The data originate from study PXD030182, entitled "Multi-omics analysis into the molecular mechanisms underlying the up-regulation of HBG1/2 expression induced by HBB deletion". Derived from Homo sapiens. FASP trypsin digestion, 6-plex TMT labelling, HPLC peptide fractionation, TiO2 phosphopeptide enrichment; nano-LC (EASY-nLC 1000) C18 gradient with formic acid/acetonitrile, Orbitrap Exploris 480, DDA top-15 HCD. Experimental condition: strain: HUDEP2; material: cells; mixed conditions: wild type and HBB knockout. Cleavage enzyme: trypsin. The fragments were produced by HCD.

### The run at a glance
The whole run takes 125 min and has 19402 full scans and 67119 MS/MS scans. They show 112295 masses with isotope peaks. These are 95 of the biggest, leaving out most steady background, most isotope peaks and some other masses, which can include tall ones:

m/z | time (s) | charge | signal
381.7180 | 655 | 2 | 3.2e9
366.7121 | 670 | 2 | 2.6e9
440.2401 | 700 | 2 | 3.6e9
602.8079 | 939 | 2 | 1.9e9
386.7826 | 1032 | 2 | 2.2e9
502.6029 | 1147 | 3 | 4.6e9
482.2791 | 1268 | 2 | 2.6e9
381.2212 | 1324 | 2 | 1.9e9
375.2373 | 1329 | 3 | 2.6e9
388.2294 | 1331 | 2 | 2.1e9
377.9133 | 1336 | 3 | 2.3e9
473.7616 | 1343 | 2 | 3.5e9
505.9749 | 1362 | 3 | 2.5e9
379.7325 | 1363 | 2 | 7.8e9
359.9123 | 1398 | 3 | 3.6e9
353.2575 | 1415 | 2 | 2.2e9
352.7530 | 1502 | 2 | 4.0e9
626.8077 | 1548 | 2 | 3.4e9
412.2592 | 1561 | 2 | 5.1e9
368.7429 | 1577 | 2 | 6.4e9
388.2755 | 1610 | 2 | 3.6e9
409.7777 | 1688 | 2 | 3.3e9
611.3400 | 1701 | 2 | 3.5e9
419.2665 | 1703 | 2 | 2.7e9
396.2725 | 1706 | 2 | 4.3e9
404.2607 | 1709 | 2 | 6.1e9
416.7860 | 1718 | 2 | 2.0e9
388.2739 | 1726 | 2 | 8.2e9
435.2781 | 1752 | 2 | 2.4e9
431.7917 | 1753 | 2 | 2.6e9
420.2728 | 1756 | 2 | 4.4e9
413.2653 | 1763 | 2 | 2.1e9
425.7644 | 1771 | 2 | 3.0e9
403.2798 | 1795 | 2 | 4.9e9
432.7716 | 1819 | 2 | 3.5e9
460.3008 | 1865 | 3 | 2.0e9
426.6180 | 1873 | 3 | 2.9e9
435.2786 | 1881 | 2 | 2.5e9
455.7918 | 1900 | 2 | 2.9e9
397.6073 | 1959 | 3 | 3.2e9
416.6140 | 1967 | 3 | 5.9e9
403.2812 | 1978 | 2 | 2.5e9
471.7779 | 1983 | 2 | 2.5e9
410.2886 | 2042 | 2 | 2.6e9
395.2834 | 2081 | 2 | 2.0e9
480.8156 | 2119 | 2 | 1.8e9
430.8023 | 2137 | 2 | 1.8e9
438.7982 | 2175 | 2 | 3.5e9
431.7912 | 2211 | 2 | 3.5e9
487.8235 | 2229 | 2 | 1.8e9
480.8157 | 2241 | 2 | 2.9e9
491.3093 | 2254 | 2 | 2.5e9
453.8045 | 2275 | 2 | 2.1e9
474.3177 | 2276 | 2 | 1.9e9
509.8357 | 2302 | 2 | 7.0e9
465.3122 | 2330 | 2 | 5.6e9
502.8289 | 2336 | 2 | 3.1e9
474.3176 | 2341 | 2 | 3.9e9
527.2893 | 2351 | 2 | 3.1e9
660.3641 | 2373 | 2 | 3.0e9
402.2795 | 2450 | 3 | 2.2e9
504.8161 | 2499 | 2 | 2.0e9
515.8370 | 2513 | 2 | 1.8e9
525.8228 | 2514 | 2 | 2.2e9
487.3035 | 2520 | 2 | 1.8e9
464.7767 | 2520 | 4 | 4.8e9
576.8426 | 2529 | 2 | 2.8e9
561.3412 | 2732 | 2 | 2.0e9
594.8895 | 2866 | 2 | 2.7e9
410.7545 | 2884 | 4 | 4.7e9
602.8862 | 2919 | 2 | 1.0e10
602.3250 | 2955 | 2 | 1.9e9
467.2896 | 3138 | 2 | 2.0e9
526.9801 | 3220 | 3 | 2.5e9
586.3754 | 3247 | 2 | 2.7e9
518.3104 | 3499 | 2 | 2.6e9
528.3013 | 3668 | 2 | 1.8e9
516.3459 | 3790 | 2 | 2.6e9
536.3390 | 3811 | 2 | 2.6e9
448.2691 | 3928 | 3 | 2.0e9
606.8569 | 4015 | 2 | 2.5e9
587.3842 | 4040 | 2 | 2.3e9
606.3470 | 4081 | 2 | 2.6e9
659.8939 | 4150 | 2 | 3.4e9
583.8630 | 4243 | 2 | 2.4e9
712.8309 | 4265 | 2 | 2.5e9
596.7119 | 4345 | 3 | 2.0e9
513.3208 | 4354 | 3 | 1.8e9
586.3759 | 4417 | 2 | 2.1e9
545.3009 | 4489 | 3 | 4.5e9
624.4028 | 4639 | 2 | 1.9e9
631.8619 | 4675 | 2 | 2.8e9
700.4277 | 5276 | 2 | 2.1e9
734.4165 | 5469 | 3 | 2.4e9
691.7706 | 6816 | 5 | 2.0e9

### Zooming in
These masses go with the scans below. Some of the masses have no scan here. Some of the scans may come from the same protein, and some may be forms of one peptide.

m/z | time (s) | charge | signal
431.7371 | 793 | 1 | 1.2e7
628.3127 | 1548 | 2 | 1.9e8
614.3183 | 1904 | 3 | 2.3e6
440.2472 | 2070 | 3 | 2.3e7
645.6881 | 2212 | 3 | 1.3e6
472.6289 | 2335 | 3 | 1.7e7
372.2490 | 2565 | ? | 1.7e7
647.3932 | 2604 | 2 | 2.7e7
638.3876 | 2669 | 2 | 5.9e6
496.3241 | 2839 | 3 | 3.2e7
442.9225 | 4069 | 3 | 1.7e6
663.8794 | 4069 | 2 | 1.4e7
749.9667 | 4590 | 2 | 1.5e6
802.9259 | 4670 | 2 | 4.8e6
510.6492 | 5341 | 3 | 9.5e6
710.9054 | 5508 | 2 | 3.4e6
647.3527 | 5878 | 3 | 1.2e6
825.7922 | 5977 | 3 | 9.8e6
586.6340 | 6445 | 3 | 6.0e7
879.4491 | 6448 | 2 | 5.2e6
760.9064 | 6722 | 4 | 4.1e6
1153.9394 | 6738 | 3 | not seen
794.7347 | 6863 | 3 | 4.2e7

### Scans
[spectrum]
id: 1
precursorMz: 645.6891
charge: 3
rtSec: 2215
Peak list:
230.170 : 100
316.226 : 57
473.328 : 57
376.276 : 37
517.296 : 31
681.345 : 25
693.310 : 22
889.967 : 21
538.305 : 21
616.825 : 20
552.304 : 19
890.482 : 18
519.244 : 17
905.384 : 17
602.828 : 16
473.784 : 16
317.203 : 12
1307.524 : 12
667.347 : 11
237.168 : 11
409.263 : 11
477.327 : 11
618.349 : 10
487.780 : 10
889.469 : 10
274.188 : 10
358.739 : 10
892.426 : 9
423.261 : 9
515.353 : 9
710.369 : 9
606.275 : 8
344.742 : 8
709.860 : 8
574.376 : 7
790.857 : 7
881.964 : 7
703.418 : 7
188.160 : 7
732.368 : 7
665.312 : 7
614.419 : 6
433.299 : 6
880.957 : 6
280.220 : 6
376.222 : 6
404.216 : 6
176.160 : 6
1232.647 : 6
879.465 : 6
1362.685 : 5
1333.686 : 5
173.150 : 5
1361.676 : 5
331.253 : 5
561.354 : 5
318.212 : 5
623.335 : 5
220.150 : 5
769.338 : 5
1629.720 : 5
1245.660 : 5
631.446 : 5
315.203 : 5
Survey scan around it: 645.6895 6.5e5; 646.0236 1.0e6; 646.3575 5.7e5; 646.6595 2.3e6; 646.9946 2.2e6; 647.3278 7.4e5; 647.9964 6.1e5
Putative peptide: (tmt)-K(tmt)EEEEEETPK(tmt) 99%
Protein: DNA ligase 1 (LIG1, P18858)
Labelled peaks: 376.276 -> y_1, 473.328 -> y_2, 237.168 -> y_2²⁺, 574.376 -> y_3, 703.418 -> y_4, 358.739 -> b_2²⁺, 423.261 -> b_3²⁺, 487.780 -> b_4²⁺, 552.304 -> b_5²⁺, 1232.647 -> b_6, 616.825 -> b_6²⁺, 1361.676 -> b_7, 681.345 -> b_7²⁺, 1333.686 -> a_7, 230.170 -> cleaved tag, 1362.685 -> b_7 isotope

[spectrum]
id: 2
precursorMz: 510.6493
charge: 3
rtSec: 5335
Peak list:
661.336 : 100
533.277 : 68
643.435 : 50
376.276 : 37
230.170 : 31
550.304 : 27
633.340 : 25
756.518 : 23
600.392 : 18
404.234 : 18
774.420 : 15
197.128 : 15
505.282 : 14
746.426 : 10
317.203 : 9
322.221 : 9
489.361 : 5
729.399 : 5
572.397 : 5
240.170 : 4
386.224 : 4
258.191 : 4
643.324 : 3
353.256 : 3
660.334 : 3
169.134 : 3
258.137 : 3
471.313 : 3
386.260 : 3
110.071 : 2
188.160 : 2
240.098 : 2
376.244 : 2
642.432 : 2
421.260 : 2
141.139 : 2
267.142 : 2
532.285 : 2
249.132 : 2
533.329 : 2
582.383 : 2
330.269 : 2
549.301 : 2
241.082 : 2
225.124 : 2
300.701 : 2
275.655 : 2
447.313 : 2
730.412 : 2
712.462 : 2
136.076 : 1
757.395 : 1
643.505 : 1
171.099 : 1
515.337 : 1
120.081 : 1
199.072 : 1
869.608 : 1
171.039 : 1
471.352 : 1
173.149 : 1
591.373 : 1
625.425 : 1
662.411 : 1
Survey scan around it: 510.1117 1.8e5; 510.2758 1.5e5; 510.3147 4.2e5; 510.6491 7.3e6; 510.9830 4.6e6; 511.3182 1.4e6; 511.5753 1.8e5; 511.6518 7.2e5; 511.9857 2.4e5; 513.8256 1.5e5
Putative peptide: unassigned

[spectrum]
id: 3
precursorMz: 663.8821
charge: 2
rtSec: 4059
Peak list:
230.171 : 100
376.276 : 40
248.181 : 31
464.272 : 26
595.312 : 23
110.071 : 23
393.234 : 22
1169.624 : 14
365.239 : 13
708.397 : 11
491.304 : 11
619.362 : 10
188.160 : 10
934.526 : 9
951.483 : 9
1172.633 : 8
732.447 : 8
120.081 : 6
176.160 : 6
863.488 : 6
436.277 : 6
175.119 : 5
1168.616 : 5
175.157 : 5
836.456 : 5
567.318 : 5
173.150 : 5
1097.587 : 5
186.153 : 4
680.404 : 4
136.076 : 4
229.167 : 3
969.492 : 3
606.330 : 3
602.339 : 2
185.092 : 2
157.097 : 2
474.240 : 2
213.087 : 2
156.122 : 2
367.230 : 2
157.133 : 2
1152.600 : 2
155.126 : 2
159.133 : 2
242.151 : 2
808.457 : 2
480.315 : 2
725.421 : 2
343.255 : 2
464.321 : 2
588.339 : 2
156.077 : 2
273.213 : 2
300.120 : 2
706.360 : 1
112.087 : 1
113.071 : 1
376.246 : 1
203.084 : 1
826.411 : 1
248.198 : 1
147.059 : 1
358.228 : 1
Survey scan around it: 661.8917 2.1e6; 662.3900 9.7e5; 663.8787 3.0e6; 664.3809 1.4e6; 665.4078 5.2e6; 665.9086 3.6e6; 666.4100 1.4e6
Putative peptide: (tmt)-YAMLQDK(tmt) 99%
Protein: Death domain-associated protein 6 (DAXX, Q9UER7)
Labelled peaks: 376.276 -> y_1, 491.304 -> y_2, 619.362 -> y_3, 732.447 -> y_4, 863.488 -> y_5, 934.526 -> y_6, 393.234 -> b_1, 464.272 -> b_2, 595.312 -> b_3, 708.397 -> b_4, 836.456 -> b_5, 951.483 -> b_6, 602.339 -> y_3-NH3, 365.239 -> a_1, 436.277 -> a_2, 567.318 -> a_3, 680.404 -> a_4, 808.457 -> a_5, 203.084 -> internal AM, 242.151 -> internal LQ, 136.076 -> Y immonium, 230.171 -> cleaved tag

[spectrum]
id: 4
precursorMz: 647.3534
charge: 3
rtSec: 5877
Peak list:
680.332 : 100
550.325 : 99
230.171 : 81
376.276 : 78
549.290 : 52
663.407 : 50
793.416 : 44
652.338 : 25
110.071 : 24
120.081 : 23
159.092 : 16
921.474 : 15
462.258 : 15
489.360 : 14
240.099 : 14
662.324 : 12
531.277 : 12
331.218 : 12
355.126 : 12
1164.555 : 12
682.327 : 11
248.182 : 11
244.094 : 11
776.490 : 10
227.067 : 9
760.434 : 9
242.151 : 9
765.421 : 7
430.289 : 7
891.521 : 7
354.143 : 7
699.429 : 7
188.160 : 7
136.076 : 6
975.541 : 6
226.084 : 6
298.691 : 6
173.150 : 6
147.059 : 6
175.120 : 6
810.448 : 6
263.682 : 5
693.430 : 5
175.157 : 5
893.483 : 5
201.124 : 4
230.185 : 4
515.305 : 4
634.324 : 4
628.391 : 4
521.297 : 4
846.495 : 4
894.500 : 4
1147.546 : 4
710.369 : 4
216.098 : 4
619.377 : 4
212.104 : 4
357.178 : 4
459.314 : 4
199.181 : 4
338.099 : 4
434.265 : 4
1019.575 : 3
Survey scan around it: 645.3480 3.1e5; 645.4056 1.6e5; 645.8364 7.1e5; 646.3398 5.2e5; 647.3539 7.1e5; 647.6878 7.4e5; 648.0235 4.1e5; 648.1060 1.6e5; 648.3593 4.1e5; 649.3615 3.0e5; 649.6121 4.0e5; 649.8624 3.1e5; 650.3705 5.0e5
Putative peptide: [+229.1629]-TMSMLQQDIIC[+71.0371]K[+229.1629] 90%
Protein: Coiled-coil domain-containing protein 18 (CCDC18, Q5T9S5)
Labelled peaks: 376.276 -> y_1, 550.325 -> y_2, 663.407 -> y_3, 776.490 -> y_4, 891.521 -> y_5, 1019.575 -> y_6, 331.218 -> b_1, 462.258 -> b_2, 549.290 -> b_3, 680.332 -> b_4, 793.416 -> b_5, 921.474 -> b_6, 1164.555 -> b_8, 531.277 -> b_3-H2O, 662.324 -> b_4-H2O, 434.265 -> a_2, 521.297 -> a_3, 652.338 -> a_4, 765.421 -> a_5, 893.483 -> a_6, 216.098 -> internal QD-CO, 242.151 -> internal LQ, 244.094 -> internal QD, 357.178 -> internal QDI, 230.171 -> cleaved tag

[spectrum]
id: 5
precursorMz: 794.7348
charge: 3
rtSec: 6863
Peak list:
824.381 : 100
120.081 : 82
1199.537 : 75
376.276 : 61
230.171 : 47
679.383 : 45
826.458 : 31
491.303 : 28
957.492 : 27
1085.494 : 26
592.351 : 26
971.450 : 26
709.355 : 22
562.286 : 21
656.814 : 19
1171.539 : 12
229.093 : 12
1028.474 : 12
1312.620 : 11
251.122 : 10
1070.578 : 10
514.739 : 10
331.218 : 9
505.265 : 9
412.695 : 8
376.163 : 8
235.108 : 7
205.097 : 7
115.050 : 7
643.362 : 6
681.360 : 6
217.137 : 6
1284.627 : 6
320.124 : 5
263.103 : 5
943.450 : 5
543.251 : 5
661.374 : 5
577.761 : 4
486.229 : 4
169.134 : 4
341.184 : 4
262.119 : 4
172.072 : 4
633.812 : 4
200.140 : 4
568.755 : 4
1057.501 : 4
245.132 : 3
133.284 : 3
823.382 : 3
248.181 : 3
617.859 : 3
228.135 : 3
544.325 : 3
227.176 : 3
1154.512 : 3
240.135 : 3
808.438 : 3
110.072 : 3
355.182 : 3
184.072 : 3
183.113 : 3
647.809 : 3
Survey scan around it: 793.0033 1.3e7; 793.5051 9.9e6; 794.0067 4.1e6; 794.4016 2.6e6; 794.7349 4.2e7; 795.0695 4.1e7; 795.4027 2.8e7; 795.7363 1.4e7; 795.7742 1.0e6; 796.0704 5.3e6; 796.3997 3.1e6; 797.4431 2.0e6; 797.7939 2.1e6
Putative peptide: [+229.1629]-TC[+71.0371]GFDFGGNIIMFSTDK[+229.1629] 90%
Protein: Eukaryotic translation initiation factor 3 subunit I (EIF3I, Q13347)
Labelled peaks: 376.276 -> y_1, 491.303 -> y_2, 592.351 -> y_3, 679.383 -> y_4, 826.458 -> y_5, 957.492 -> y_6, 1070.578 -> y_7, 331.218 -> b_1, 505.265 -> b_2, 562.286 -> b_3, 709.355 -> b_4, 824.381 -> b_5, 971.450 -> b_6, 1028.474 -> b_7, 1085.494 -> b_8, 1199.537 -> b_9, 1312.620 -> b_10, 661.374 -> y_4-H2O, 808.438 -> y_5-H2O, 681.360 -> a_4, 943.450 -> a_6, 1057.501 -> a_8, 1171.539 -> a_9, 1284.627 -> a_10, 115.050 -> internal GG, 172.072 -> internal GN, 200.140 -> internal NI-CO, 205.097 -> internal GF, 217.137 -> internal IM-CO, 227.176 -> internal II, 228.135 -> internal NI, 229.093 -> internal GGN, 235.108 -> internal FS, 245.132 -> internal IM, 262.119 -> internal FGG, 263.103 -> internal FD, 320.124 -> internal GFD, 376.163 -> internal FGGN, 120.081 -> F immonium, 230.171 -> cleaved tag

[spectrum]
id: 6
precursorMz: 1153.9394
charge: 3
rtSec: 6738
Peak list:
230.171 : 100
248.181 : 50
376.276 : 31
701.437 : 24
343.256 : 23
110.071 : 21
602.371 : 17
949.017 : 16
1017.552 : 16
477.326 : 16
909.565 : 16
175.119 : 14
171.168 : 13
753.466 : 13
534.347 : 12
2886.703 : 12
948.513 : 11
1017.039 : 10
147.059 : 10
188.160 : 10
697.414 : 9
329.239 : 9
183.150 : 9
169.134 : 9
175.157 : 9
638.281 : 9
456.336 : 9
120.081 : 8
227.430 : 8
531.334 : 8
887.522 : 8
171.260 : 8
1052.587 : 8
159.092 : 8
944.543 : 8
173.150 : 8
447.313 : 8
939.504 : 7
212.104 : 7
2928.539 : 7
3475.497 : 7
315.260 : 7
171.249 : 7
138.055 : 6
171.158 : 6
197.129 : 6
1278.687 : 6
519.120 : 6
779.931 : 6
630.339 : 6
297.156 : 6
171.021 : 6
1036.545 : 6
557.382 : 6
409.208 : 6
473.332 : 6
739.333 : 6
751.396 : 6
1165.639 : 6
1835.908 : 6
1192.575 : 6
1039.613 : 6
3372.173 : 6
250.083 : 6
Putative peptide: [+229.1629]-ITSAVWGPLGEC[+71.0371]IIAGHESGELNQYSAK[+229.1629] 90%
Protein: Eukaryotic translation initiation factor 3 subunit I (EIF3I, Q13347)
Labelled peaks: 376.276 -> y_1, 447.313 -> y_2, 534.347 -> y_3, 697.414 -> y_4, 939.504 -> y_6, 1052.587 -> y_7, 343.256 -> b_1, 531.334 -> b_3, 602.371 -> b_4, 701.437 -> b_5, 887.522 -> b_6, 944.543 -> b_7, 315.260 -> a_1, 110.071 -> H immonium, 159.092 -> W immonium, 230.171 -> cleaved tag

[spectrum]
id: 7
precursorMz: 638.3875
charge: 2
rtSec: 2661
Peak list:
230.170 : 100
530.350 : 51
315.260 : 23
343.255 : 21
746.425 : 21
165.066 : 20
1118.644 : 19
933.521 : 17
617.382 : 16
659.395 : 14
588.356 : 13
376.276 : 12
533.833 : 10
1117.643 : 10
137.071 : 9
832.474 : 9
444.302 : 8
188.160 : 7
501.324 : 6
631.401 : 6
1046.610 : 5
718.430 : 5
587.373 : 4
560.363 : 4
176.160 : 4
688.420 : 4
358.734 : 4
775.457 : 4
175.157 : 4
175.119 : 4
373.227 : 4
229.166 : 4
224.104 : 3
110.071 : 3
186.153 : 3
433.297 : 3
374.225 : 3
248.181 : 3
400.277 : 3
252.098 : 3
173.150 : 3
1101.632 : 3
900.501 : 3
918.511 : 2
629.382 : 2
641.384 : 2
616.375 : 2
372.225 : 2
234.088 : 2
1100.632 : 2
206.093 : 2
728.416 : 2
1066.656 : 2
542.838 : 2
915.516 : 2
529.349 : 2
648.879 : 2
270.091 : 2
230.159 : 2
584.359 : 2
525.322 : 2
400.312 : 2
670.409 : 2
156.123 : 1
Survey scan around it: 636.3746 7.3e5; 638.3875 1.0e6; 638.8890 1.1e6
Putative peptide: (tmt)-LTGSAST(-h2o)AK(tmt) 85%
Protein: DNA ligase 1 (LIG1, P18858)
Labelled peaks: 376.276 -> y_1, 530.350 -> y_3, 617.382 -> y_4, 688.420 -> y_5, 775.457 -> y_6, 832.474 -> y_7, 933.521 -> y_8, 343.255 -> b_1, 444.302 -> b_2, 501.324 -> b_3, 588.356 -> b_4, 659.395 -> b_5, 746.425 -> b_6, 900.501 -> b_8, 670.409 -> y_5-H2O, 915.516 -> y_8-H2O, 641.384 -> b_5-H2O, 728.416 -> b_6-H2O, 315.260 -> a_1, 560.363 -> a_4, 631.401 -> a_5, 718.430 -> a_6, 629.382 -> precursor-H2O²⁺, 230.170 -> cleaved tag

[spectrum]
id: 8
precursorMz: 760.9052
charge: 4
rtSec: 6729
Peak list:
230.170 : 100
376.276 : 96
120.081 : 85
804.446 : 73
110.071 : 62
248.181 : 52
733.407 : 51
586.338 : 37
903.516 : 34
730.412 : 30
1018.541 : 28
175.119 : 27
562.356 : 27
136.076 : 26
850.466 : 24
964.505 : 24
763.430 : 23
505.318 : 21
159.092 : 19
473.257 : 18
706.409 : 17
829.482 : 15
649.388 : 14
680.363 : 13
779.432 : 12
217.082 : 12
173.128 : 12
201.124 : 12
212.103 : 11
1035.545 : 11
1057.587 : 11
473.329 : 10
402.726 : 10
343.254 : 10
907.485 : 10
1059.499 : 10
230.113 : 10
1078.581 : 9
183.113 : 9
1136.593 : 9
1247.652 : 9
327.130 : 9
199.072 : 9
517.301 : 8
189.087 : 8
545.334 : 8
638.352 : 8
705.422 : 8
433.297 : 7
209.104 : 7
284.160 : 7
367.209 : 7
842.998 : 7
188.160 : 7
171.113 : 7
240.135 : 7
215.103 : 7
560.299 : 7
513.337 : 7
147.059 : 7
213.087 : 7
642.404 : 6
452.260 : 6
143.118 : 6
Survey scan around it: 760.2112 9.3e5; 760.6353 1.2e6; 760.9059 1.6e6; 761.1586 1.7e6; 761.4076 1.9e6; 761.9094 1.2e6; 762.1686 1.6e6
Putative peptide: (tmt)-QDLFAVDTQVGTVTSLTAGGSGGSWK(tmt) 99%
Protein: Acylamino-acid-releasing enzyme (APEH, P13798)
Labelled peaks: 376.276 -> y_1, 562.356 -> y_2, 649.388 -> y_3, 706.409 -> y_4, 763.430 -> y_5, 850.466 -> y_6, 907.485 -> y_7, 964.505 -> y_8, 1035.545 -> y_9, 1136.593 -> y_10, 473.257 -> b_2, 586.338 -> b_3, 733.407 -> b_4, 804.446 -> b_5, 903.516 -> b_6, 1018.541 -> b_7, 1247.652 -> b_9, 545.334 -> y_2-NH3, 143.118 -> internal AV-CO, 171.113 -> internal AV, 173.128 -> internal TV-CO, 183.113 -> internal TV-H2O, 189.087 -> internal TS, 199.072 -> internal DT-H2O, 201.124 -> internal TV, 212.103 -> internal TQ-H2O, 215.103 -> internal VD, 217.082 -> internal DT, 230.113 -> internal TQ, 120.081 -> F immonium, 159.092 -> W immonium, 230.170 -> cleaved tag

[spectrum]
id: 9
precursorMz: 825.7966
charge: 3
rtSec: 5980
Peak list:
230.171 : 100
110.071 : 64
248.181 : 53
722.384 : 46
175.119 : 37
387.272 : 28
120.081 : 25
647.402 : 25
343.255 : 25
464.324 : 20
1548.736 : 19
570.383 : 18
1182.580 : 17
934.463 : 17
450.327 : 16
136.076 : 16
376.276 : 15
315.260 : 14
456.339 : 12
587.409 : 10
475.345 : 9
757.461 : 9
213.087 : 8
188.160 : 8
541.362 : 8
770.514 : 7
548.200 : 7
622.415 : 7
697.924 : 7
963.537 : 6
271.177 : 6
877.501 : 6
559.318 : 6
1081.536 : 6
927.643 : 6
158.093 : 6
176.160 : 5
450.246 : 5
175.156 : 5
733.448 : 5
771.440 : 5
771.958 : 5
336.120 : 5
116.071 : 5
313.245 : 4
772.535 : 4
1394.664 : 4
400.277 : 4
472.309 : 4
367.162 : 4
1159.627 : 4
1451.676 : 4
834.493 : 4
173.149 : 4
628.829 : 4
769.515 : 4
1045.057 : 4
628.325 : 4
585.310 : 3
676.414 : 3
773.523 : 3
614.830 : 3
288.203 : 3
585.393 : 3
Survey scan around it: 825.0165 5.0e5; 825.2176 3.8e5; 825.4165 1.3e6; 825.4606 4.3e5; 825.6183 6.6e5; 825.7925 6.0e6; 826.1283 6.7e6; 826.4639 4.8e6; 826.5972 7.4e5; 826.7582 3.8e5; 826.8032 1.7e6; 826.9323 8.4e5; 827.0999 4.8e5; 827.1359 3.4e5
Putative peptide: (tmt)-LINK(tmt)PGPDTFPDYGDVLR 99%
Protein: Death domain-associated protein 6 (DAXX, Q9UER7)
Labelled peaks: 175.119 -> y_1, 288.203 -> y_2, 387.272 -> y_3, 559.318 -> y_5, 722.384 -> y_6, 934.463 -> y_8, 1081.536 -> y_9, 1182.580 -> y_10, 1394.664 -> y_12, 1451.676 -> y_13, 1548.736 -> y_14, 343.255 -> b_1, 456.339 -> b_2, 570.383 -> b_3, 927.643 -> b_4, 464.324 -> b_4²⁺, 541.362 -> b_6²⁺, 647.402 -> b_8²⁺, 697.924 -> b_9²⁺, 877.501 -> b_12²⁺, 1045.057 -> b_15²⁺, 158.093 -> y_1-NH3, 271.177 -> y_2-NH3, 315.260 -> a_1, 213.087 -> internal PD, 336.120 -> internal DYG, 367.162 -> internal PGPD, 472.309 -> internal NK(tmt), 548.200 -> internal PDYGD, 585.393 -> internal INK(tmt), 120.081 -> F immonium, 136.076 -> Y immonium, 230.171 -> cleaved tag

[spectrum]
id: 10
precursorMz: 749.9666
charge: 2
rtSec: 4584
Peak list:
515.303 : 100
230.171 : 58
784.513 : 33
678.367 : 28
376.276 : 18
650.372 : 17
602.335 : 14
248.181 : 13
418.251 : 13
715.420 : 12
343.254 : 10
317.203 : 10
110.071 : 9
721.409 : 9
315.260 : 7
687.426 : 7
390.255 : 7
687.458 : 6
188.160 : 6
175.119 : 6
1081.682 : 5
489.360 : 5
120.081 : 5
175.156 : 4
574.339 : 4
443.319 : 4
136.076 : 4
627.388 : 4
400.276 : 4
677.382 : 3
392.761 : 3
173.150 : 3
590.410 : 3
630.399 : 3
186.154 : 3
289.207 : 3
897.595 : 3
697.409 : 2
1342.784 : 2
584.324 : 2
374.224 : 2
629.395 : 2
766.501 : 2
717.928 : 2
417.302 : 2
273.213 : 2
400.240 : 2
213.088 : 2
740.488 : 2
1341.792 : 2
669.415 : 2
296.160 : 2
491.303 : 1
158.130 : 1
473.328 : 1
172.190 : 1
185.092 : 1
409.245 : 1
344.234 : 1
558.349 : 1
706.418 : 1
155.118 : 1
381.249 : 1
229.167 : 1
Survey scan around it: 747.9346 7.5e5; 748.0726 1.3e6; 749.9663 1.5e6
Putative peptide: (tmt)-STPSLPPTLK(tmt) 99%
Protein: Acylamino-acid-releasing enzyme (APEH, P13798)
Labelled peaks: 376.276 -> y_1, 489.360 -> y_2, 590.410 -> y_3, 687.458 -> y_4, 784.513 -> y_5, 392.761 -> y_5²⁺, 897.595 -> y_6, 1081.682 -> y_8, 317.203 -> b_1, 418.251 -> b_2, 515.303 -> b_3, 602.335 -> b_4, 715.420 -> b_5, 766.501 -> y_5-H2O, 400.240 -> b_2-H2O, 584.324 -> b_4-H2O, 697.409 -> b_5-H2O, 289.207 -> a_1, 390.255 -> a_2, 574.339 -> a_4, 687.426 -> a_5, 185.092 -> internal PS, 296.160 -> internal PPT, 409.245 -> internal LPPT, 230.171 -> cleaved tag

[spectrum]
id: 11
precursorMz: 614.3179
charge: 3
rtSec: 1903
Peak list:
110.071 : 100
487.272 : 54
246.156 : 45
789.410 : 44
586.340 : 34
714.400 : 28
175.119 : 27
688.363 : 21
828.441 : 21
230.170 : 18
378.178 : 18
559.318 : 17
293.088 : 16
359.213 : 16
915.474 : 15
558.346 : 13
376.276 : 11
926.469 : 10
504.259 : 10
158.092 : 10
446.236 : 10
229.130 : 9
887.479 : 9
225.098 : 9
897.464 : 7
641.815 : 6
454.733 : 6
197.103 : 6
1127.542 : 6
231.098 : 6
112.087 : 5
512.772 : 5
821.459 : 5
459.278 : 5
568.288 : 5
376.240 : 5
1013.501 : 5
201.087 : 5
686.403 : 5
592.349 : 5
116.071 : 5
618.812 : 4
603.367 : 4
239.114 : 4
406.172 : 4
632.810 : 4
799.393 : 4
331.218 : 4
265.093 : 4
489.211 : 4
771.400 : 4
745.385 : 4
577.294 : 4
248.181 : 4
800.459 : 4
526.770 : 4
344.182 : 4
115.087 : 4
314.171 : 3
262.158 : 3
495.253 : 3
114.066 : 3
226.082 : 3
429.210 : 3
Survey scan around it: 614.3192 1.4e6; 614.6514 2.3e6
Putative peptide: (tmt)-EQVQNSHTELAEAR 99%
Protein: Coiled-coil domain-containing protein 18 (CCDC18, Q5T9S5)
Labelled peaks: 175.119 -> y_1, 246.156 -> y_2, 446.236 -> y_4, 559.318 -> y_5, 688.363 -> y_6, 789.410 -> y_7, 926.469 -> y_8, 1013.501 -> y_9, 1127.542 -> y_10, 359.213 -> b_1, 487.272 -> b_2, 586.340 -> b_3, 714.400 -> b_4, 828.441 -> b_5, 915.474 -> b_6, 526.770 -> b_7²⁺, 577.294 -> b_8²⁺, 641.815 -> b_9²⁺, 158.092 -> y_1-NH3, 229.130 -> y_2-NH3, 429.210 -> y_4-NH3, 771.400 -> y_7-H2O, 454.733 -> y_8-H2O²⁺, 897.464 -> b_6-H2O, 568.288 -> b_8-H2O²⁺, 632.810 -> b_9-H2O²⁺, 331.218 -> a_1, 459.278 -> a_2, 558.346 -> a_3, 686.403 -> a_4, 887.479 -> a_6, 197.103 -> internal SH-CO, 201.087 -> internal AE, 225.098 -> internal SH, 231.098 -> internal TE, 239.114 -> internal HT, 314.171 -> internal ELA, 344.182 -> internal TEL, 110.071 -> H immonium, 112.087 -> R-NH3 immonium, 230.170 -> cleaved tag

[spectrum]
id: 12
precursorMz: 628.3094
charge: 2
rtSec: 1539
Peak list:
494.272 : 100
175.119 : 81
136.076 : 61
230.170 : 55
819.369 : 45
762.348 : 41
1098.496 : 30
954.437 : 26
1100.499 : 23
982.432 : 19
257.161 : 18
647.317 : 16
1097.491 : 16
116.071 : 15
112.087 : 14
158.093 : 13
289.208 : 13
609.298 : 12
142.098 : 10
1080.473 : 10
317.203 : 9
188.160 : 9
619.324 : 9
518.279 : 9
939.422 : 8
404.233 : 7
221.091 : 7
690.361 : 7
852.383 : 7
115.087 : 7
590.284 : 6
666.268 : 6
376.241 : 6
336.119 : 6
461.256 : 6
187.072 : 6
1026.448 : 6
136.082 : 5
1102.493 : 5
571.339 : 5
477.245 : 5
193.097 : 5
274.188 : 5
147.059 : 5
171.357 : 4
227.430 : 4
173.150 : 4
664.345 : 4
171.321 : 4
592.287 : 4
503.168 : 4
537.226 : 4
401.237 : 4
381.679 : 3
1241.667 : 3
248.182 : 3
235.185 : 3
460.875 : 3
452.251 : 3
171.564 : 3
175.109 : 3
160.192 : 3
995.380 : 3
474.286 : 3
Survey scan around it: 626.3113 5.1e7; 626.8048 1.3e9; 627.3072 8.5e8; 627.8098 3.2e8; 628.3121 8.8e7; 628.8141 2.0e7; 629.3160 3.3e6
Putative peptide: (tmt)-SSGGEDGYVR 99%
Protein: Eukaryotic translation initiation factor 3 subunit I (EIF3I, Q13347)
Labelled peaks: 175.119 -> y_1, 274.188 -> y_2, 494.272 -> y_4, 609.298 -> y_5, 852.383 -> y_8, 939.422 -> y_9, 317.203 -> b_1, 404.233 -> b_2, 461.256 -> b_3, 518.279 -> b_4, 647.317 -> b_5, 762.348 -> b_6, 819.369 -> b_7, 982.432 -> b_8, 158.093 -> y_1-NH3, 257.161 -> y_2-NH3, 477.245 -> y_4-NH3, 289.208 -> a_1, 376.241 -> a_2, 619.324 -> a_5, 954.437 -> a_8, 187.072 -> internal GE, 193.097 -> internal GY-CO, 221.091 -> internal GY, 336.119 -> internal DGY, 112.087 -> R-NH3 immonium, 136.076 -> Y immonium, 230.170 -> cleaved tag

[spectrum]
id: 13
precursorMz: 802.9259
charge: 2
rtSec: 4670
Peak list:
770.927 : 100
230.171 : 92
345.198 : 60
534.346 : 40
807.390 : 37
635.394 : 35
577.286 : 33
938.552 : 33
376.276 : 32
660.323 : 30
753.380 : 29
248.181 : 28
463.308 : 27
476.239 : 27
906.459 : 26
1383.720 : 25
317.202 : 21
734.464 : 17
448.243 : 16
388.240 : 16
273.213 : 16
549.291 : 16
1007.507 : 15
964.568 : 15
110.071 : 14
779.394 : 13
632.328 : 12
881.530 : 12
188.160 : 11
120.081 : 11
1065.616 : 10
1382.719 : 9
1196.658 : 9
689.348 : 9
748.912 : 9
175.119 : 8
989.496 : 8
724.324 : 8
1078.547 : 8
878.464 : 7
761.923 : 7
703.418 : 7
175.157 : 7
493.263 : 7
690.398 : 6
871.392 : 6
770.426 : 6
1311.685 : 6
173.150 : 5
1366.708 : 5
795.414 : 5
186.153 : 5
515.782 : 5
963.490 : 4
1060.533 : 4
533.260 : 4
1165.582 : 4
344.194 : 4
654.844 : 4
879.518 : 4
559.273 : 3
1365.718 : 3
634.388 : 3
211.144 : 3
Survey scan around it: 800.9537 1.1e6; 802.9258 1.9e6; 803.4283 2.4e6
Putative peptide: (tmt)-DMTM(ox)FVTASK(tmt) 99%
Protein: Eukaryotic translation initiation factor 3 subunit I (EIF3I, Q13347)
Labelled peaks: 376.276 -> y_1, 463.308 -> y_2, 534.346 -> y_3, 635.394 -> y_4, 734.464 -> y_5, 881.530 -> y_6, 345.198 -> b_1, 476.239 -> b_2, 577.286 -> b_3, 724.324 -> b_4, 871.392 -> b_5, 964.568 -> y_7-CH4SO, 1065.616 -> y_8-CH4SO, 1196.658 -> y_9-CH4SO, 559.273 -> b_3-H2O, 660.323 -> b_4-CH4SO, 807.390 -> b_5-CH4SO, 906.459 -> b_6-CH4SO, 1007.507 -> b_7-CH4SO, 1078.547 -> b_8-CH4SO, 1165.582 -> b_9-CH4SO, 317.202 -> a_1, 448.243 -> a_2, 549.291 -> a_3, 770.927 -> precursor-CH4SO²⁺, 120.081 -> F immonium, 230.171 -> cleaved tag

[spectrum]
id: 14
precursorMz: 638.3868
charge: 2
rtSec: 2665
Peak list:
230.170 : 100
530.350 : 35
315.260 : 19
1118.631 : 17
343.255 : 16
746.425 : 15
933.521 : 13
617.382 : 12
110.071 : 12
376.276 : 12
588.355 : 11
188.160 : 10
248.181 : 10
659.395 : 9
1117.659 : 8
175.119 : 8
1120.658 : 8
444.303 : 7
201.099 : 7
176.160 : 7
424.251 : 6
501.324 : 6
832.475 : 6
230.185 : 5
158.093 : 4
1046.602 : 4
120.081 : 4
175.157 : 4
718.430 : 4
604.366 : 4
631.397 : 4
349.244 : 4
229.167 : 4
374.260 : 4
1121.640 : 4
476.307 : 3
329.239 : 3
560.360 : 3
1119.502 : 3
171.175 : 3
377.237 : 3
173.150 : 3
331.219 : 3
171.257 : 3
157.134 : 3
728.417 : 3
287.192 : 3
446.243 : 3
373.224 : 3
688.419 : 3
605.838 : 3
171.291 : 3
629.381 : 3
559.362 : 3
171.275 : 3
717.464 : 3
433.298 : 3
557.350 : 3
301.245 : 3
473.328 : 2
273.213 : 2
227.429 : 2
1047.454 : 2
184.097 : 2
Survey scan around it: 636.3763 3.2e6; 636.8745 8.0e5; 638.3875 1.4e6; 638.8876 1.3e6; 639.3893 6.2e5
Same precursor as scan 7 and at about the same time. The peaks in common include that scan's b_5, b_6, y_1, y_3, y_4, y_5, y_7 and y_8.
Putative peptide: (tmt)-LTGSAST(-h2o)AK(tmt) 85%
Protein: DNA ligase 1 (LIG1, P18858)
Labelled peaks: 376.276 -> y_1, 530.350 -> y_3, 617.382 -> y_4, 688.419 -> y_5, 832.475 -> y_7, 933.521 -> y_8, 343.255 -> b_1, 444.303 -> b_2, 501.324 -> b_3, 588.355 -> b_4, 659.395 -> b_5, 746.425 -> b_6, 728.417 -> b_6-H2O, 315.260 -> a_1, 473.328 -> a_3, 560.360 -> a_4, 631.397 -> a_5, 718.430 -> a_6, 629.381 -> precursor-H2O²⁺, 230.170 -> cleaved tag

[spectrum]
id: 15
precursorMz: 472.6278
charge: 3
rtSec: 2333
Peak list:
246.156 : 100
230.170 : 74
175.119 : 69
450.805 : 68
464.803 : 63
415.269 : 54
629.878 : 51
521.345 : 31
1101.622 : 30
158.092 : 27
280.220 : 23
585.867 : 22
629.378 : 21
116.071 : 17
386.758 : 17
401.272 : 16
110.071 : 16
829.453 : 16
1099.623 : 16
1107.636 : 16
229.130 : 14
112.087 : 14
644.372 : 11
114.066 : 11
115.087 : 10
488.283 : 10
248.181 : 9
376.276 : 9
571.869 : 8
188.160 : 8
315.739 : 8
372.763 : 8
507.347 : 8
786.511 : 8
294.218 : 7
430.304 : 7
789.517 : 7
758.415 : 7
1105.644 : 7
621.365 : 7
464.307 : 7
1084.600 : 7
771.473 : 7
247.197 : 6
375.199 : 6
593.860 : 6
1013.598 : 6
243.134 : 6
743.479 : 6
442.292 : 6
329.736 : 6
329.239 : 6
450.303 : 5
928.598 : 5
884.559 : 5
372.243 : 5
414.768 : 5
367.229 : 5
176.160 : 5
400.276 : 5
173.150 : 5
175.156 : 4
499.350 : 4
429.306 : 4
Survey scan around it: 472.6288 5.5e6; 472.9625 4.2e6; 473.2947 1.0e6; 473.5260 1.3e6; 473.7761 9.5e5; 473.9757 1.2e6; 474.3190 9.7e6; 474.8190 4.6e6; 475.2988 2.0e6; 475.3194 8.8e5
Putative peptide: (tmt)-K(tmt)ANGVLEAR 99%
Protein: Choline transporter-like protein 2 (SLC44A2, Q8IWA5)
Labelled peaks: 175.119 -> y_1, 246.156 -> y_2, 375.199 -> y_3, 488.283 -> y_4, 644.372 -> y_6, 758.415 -> y_7, 829.453 -> y_8, 294.218 -> b_1²⁺, 329.736 -> b_2²⁺, 386.758 -> b_3²⁺, 415.269 -> b_4²⁺, 928.598 -> b_5, 464.803 -> b_5²⁺, 521.345 -> b_6²⁺, 585.867 -> b_7²⁺, 158.092 -> y_1-NH3, 229.130 -> y_2-NH3, 243.134 -> internal LE, 112.087 -> R-NH3 immonium, 230.170 -> cleaved tag

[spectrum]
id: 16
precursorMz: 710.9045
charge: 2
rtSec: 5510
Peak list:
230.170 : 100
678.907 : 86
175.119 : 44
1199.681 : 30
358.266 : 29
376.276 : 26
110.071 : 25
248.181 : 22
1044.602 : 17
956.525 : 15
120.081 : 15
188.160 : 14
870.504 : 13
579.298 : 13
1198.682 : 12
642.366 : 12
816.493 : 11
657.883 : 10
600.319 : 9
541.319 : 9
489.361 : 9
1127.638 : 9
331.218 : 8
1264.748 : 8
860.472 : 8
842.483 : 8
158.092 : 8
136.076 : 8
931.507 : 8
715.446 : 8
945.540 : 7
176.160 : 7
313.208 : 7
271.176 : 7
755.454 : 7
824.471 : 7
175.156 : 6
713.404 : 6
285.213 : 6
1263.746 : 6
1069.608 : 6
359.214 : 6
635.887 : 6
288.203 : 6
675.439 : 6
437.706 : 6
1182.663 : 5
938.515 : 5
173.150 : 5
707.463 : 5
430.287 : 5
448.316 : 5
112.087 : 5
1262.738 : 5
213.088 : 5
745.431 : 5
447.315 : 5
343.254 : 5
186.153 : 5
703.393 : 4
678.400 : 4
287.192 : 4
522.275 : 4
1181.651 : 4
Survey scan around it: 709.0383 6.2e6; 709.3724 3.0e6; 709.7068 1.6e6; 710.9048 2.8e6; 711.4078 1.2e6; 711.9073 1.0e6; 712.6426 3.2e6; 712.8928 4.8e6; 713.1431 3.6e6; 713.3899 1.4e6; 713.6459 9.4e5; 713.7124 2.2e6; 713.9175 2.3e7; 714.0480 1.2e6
Putative peptide: (tmt)-M(ox)VETLSNLLR 90%
Protein: DNA ligase 1 (LIG1, P18858)
Labelled peaks: 175.119 -> y_1, 288.203 -> y_2, 715.446 -> y_6, 816.493 -> y_7, 945.540 -> y_8, 1044.602 -> y_9, 158.092 -> y_1-NH3, 271.176 -> y_2-NH3, 541.319 -> b_3-CH4SO, 642.366 -> b_4-CH4SO, 755.454 -> b_5-CH4SO, 842.483 -> b_6-CH4SO, 956.525 -> b_7-CH4SO, 1069.608 -> b_8-CH4SO, 678.907 -> precursor-CH4SO²⁺, 112.087 -> R-NH3 immonium, 230.170 -> cleaved tag

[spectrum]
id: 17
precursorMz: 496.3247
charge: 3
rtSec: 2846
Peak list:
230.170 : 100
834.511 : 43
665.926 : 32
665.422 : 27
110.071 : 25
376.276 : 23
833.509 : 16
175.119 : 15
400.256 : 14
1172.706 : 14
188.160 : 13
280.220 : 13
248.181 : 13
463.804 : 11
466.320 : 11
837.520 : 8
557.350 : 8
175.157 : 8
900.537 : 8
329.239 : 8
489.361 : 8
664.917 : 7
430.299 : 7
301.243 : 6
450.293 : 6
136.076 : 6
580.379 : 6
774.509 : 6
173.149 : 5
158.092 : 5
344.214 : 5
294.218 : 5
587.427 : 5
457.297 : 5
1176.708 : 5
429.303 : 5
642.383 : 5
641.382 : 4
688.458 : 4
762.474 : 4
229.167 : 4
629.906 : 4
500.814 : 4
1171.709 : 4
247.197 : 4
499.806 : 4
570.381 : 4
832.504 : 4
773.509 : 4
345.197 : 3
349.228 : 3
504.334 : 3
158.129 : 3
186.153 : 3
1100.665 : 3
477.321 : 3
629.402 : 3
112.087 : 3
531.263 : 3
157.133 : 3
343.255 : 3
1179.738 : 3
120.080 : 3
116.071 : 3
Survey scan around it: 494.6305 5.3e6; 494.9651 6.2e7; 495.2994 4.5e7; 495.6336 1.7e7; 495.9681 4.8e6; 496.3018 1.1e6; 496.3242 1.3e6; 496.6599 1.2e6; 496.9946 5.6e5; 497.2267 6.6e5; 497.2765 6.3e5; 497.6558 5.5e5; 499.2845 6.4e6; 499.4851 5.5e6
Putative peptide: (tmt)-K(tmt)PDQAIK(tmt) 90%
Protein: Acylamino-acid-releasing enzyme (APEH, P13798)
Labelled peaks: 376.276 -> y_1, 489.361 -> y_2, 688.458 -> y_4, 900.537 -> y_6, 587.427 -> b_1, 294.218 -> b_1²⁺, 400.256 -> b_3²⁺, 499.806 -> b_5²⁺, 230.170 -> cleaved tag

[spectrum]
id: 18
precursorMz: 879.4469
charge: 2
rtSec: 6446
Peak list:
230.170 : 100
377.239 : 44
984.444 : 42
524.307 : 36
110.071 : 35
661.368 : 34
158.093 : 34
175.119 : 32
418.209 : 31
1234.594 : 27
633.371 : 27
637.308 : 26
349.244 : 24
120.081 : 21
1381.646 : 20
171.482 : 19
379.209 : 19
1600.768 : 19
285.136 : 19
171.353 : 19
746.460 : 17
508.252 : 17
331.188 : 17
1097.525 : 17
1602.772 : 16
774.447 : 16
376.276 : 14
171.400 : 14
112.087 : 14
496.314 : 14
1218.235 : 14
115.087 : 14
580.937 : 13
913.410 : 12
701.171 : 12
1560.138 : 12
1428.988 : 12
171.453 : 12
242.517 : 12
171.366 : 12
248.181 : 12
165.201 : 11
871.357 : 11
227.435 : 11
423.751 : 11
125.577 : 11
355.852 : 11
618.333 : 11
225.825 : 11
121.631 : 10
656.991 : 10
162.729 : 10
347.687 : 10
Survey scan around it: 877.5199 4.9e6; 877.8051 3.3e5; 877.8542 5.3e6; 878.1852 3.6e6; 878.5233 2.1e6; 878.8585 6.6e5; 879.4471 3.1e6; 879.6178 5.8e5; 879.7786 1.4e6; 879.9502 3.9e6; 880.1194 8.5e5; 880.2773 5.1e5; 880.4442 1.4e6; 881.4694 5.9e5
Putative peptide: (tmt)-FFHLAFEEEFGR 99%
Protein: Eukaryotic translation initiation factor 3 subunit I (EIF3I, Q13347)
Labelled peaks: 175.119 -> y_1, 379.209 -> y_3, 508.252 -> y_4, 913.410 -> y_7, 984.444 -> y_8, 1097.525 -> y_9, 1234.594 -> y_10, 1381.646 -> y_11, 377.239 -> b_1, 524.307 -> b_2, 661.368 -> b_3, 774.447 -> b_4, 158.093 -> y_1-NH3, 349.244 -> a_1, 496.314 -> a_2, 633.371 -> a_3, 746.460 -> a_4, 285.136 -> internal FH, 110.071 -> H immonium, 112.087 -> R-NH3 immonium, 120.081 -> F immonium, 230.170 -> cleaved tag

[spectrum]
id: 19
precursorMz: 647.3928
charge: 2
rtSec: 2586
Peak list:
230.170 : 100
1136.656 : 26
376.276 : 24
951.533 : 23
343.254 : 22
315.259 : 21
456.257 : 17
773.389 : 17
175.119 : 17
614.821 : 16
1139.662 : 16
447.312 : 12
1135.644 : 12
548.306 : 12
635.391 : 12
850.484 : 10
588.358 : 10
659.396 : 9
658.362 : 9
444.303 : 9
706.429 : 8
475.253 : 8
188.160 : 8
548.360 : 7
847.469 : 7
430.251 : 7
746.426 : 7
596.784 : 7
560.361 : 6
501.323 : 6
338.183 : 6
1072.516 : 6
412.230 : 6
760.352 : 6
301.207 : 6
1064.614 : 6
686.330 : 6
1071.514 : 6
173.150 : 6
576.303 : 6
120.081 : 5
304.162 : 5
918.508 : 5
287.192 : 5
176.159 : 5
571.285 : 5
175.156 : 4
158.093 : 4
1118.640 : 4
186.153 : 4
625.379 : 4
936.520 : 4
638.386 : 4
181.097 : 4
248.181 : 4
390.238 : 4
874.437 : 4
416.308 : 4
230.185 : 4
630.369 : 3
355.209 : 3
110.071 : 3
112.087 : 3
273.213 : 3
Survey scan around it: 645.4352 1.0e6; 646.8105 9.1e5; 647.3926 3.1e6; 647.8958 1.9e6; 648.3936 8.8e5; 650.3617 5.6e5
Compared with scan 7, the neutral mass is about 18.01 Da heavier. Shared peaks include scan 7's b_1, b_2, b_3, b_4, b_5, b_6 and y_1. Shifted by that mass: that scan's b_8 to 918.508, y_3 to 548.360, y_4 to 635.391, y_5 to 706.429, y_7 to 850.484.
Putative peptide: (tmt)-LTGSASTAK(tmt) 99%
Protein: DNA ligase 1 (LIG1, P18858)
Labelled peaks: 376.276 -> y_1, 447.312 -> y_2, 548.360 -> y_3, 635.391 -> y_4, 706.429 -> y_5, 850.484 -> y_7, 951.533 -> y_8, 343.254 -> b_1, 444.303 -> b_2, 501.323 -> b_3, 588.358 -> b_4, 659.396 -> b_5, 746.426 -> b_6, 847.469 -> b_7, 918.508 -> b_8, 315.259 -> a_1, 416.308 -> a_2, 560.361 -> a_4, 638.386 -> precursor-H2O²⁺, 230.170 -> cleaved tag

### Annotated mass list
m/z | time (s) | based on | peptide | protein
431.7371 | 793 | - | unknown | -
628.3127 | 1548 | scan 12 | (tmt)-SSGGEDGYVR | EIF3I
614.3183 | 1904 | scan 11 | (tmt)-EQVQNSHTELAEAR | CCDC18
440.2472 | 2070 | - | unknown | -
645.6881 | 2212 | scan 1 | (tmt)-K(tmt)EEEEEETPK(tmt) | LIG1
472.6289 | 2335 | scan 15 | (tmt)-K(tmt)ANGVLEAR | SLC44A2
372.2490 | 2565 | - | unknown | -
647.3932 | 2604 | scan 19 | (tmt)-LTGSASTAK(tmt) | LIG1
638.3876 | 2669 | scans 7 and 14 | (tmt)-LTGSAST(-h2o)AK(tmt) | LIG1
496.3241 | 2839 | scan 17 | (tmt)-K(tmt)PDQAIK(tmt) | APEH
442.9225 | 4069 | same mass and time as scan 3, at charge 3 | (tmt)-YAMLQDK(tmt) | DAXX
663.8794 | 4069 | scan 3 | (tmt)-YAMLQDK(tmt) | DAXX
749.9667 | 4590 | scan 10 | (tmt)-STPSLPPTLK(tmt) | APEH
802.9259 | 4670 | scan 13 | (tmt)-DMTM(ox)FVTASK(tmt) | EIF3I
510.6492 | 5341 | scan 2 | unknown | -
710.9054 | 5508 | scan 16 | (tmt)-M(ox)VETLSNLLR | LIG1
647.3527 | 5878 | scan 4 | [+229.1629]-TMSMLQQDIIC[+71.0371]K[+229.1629] | CCDC18
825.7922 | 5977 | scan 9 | (tmt)-LINK(tmt)PGPDTFPDYGDVLR | DAXX
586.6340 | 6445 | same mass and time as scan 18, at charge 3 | (tmt)-FFHLAFEEEFGR | EIF3I
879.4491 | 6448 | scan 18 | (tmt)-FFHLAFEEEFGR | EIF3I
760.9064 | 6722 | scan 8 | (tmt)-QDLFAVDTQVGTVTSLTAGGSGGSWK(tmt) | APEH
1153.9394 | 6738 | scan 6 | [+229.1629]-ITSAVWGPLGEC[+71.0371]IIAGHESGELNQYSAK[+229.1629] | EIF3I
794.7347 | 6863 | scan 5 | [+229.1629]-TC[+71.0371]GFDFGGNIIMFSTDK[+229.1629] | EIF3I

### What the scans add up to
- Scans 1, 7, 14, 16 and 19: 3 peptides of DNA ligase 1 (LIG1, P18858). These scans cover residues 152-161, 308-317 and 414-422 of its 919 residues.
- Scans 3 and 9: 2 peptides of Death domain-associated protein 6 (DAXX, Q9UER7). These scans cover residues 274-291 and 379-385 of its 740 residues.
- Scans 4 and 11: 2 peptides of Coiled-coil domain-containing protein 18 (CCDC18, Q5T9S5). These scans cover residues 671-682 and 1141-1154 of its 1454 residues.
- Scans 5, 6, 12, 13 and 18: 5 peptides of Eukaryotic translation initiation factor 3 subunit I (EIF3I, Q13347). These scans cover residues 98-114, 149-176, 199-208, 269-280 and 301-310 of its 325 residues.
- Scans 8, 10 and 17: 3 peptides of Acylamino-acid-releasing enzyme (APEH, P13798). These scans cover residues 196-202, 386-411 and 425-434 of its 732 residues.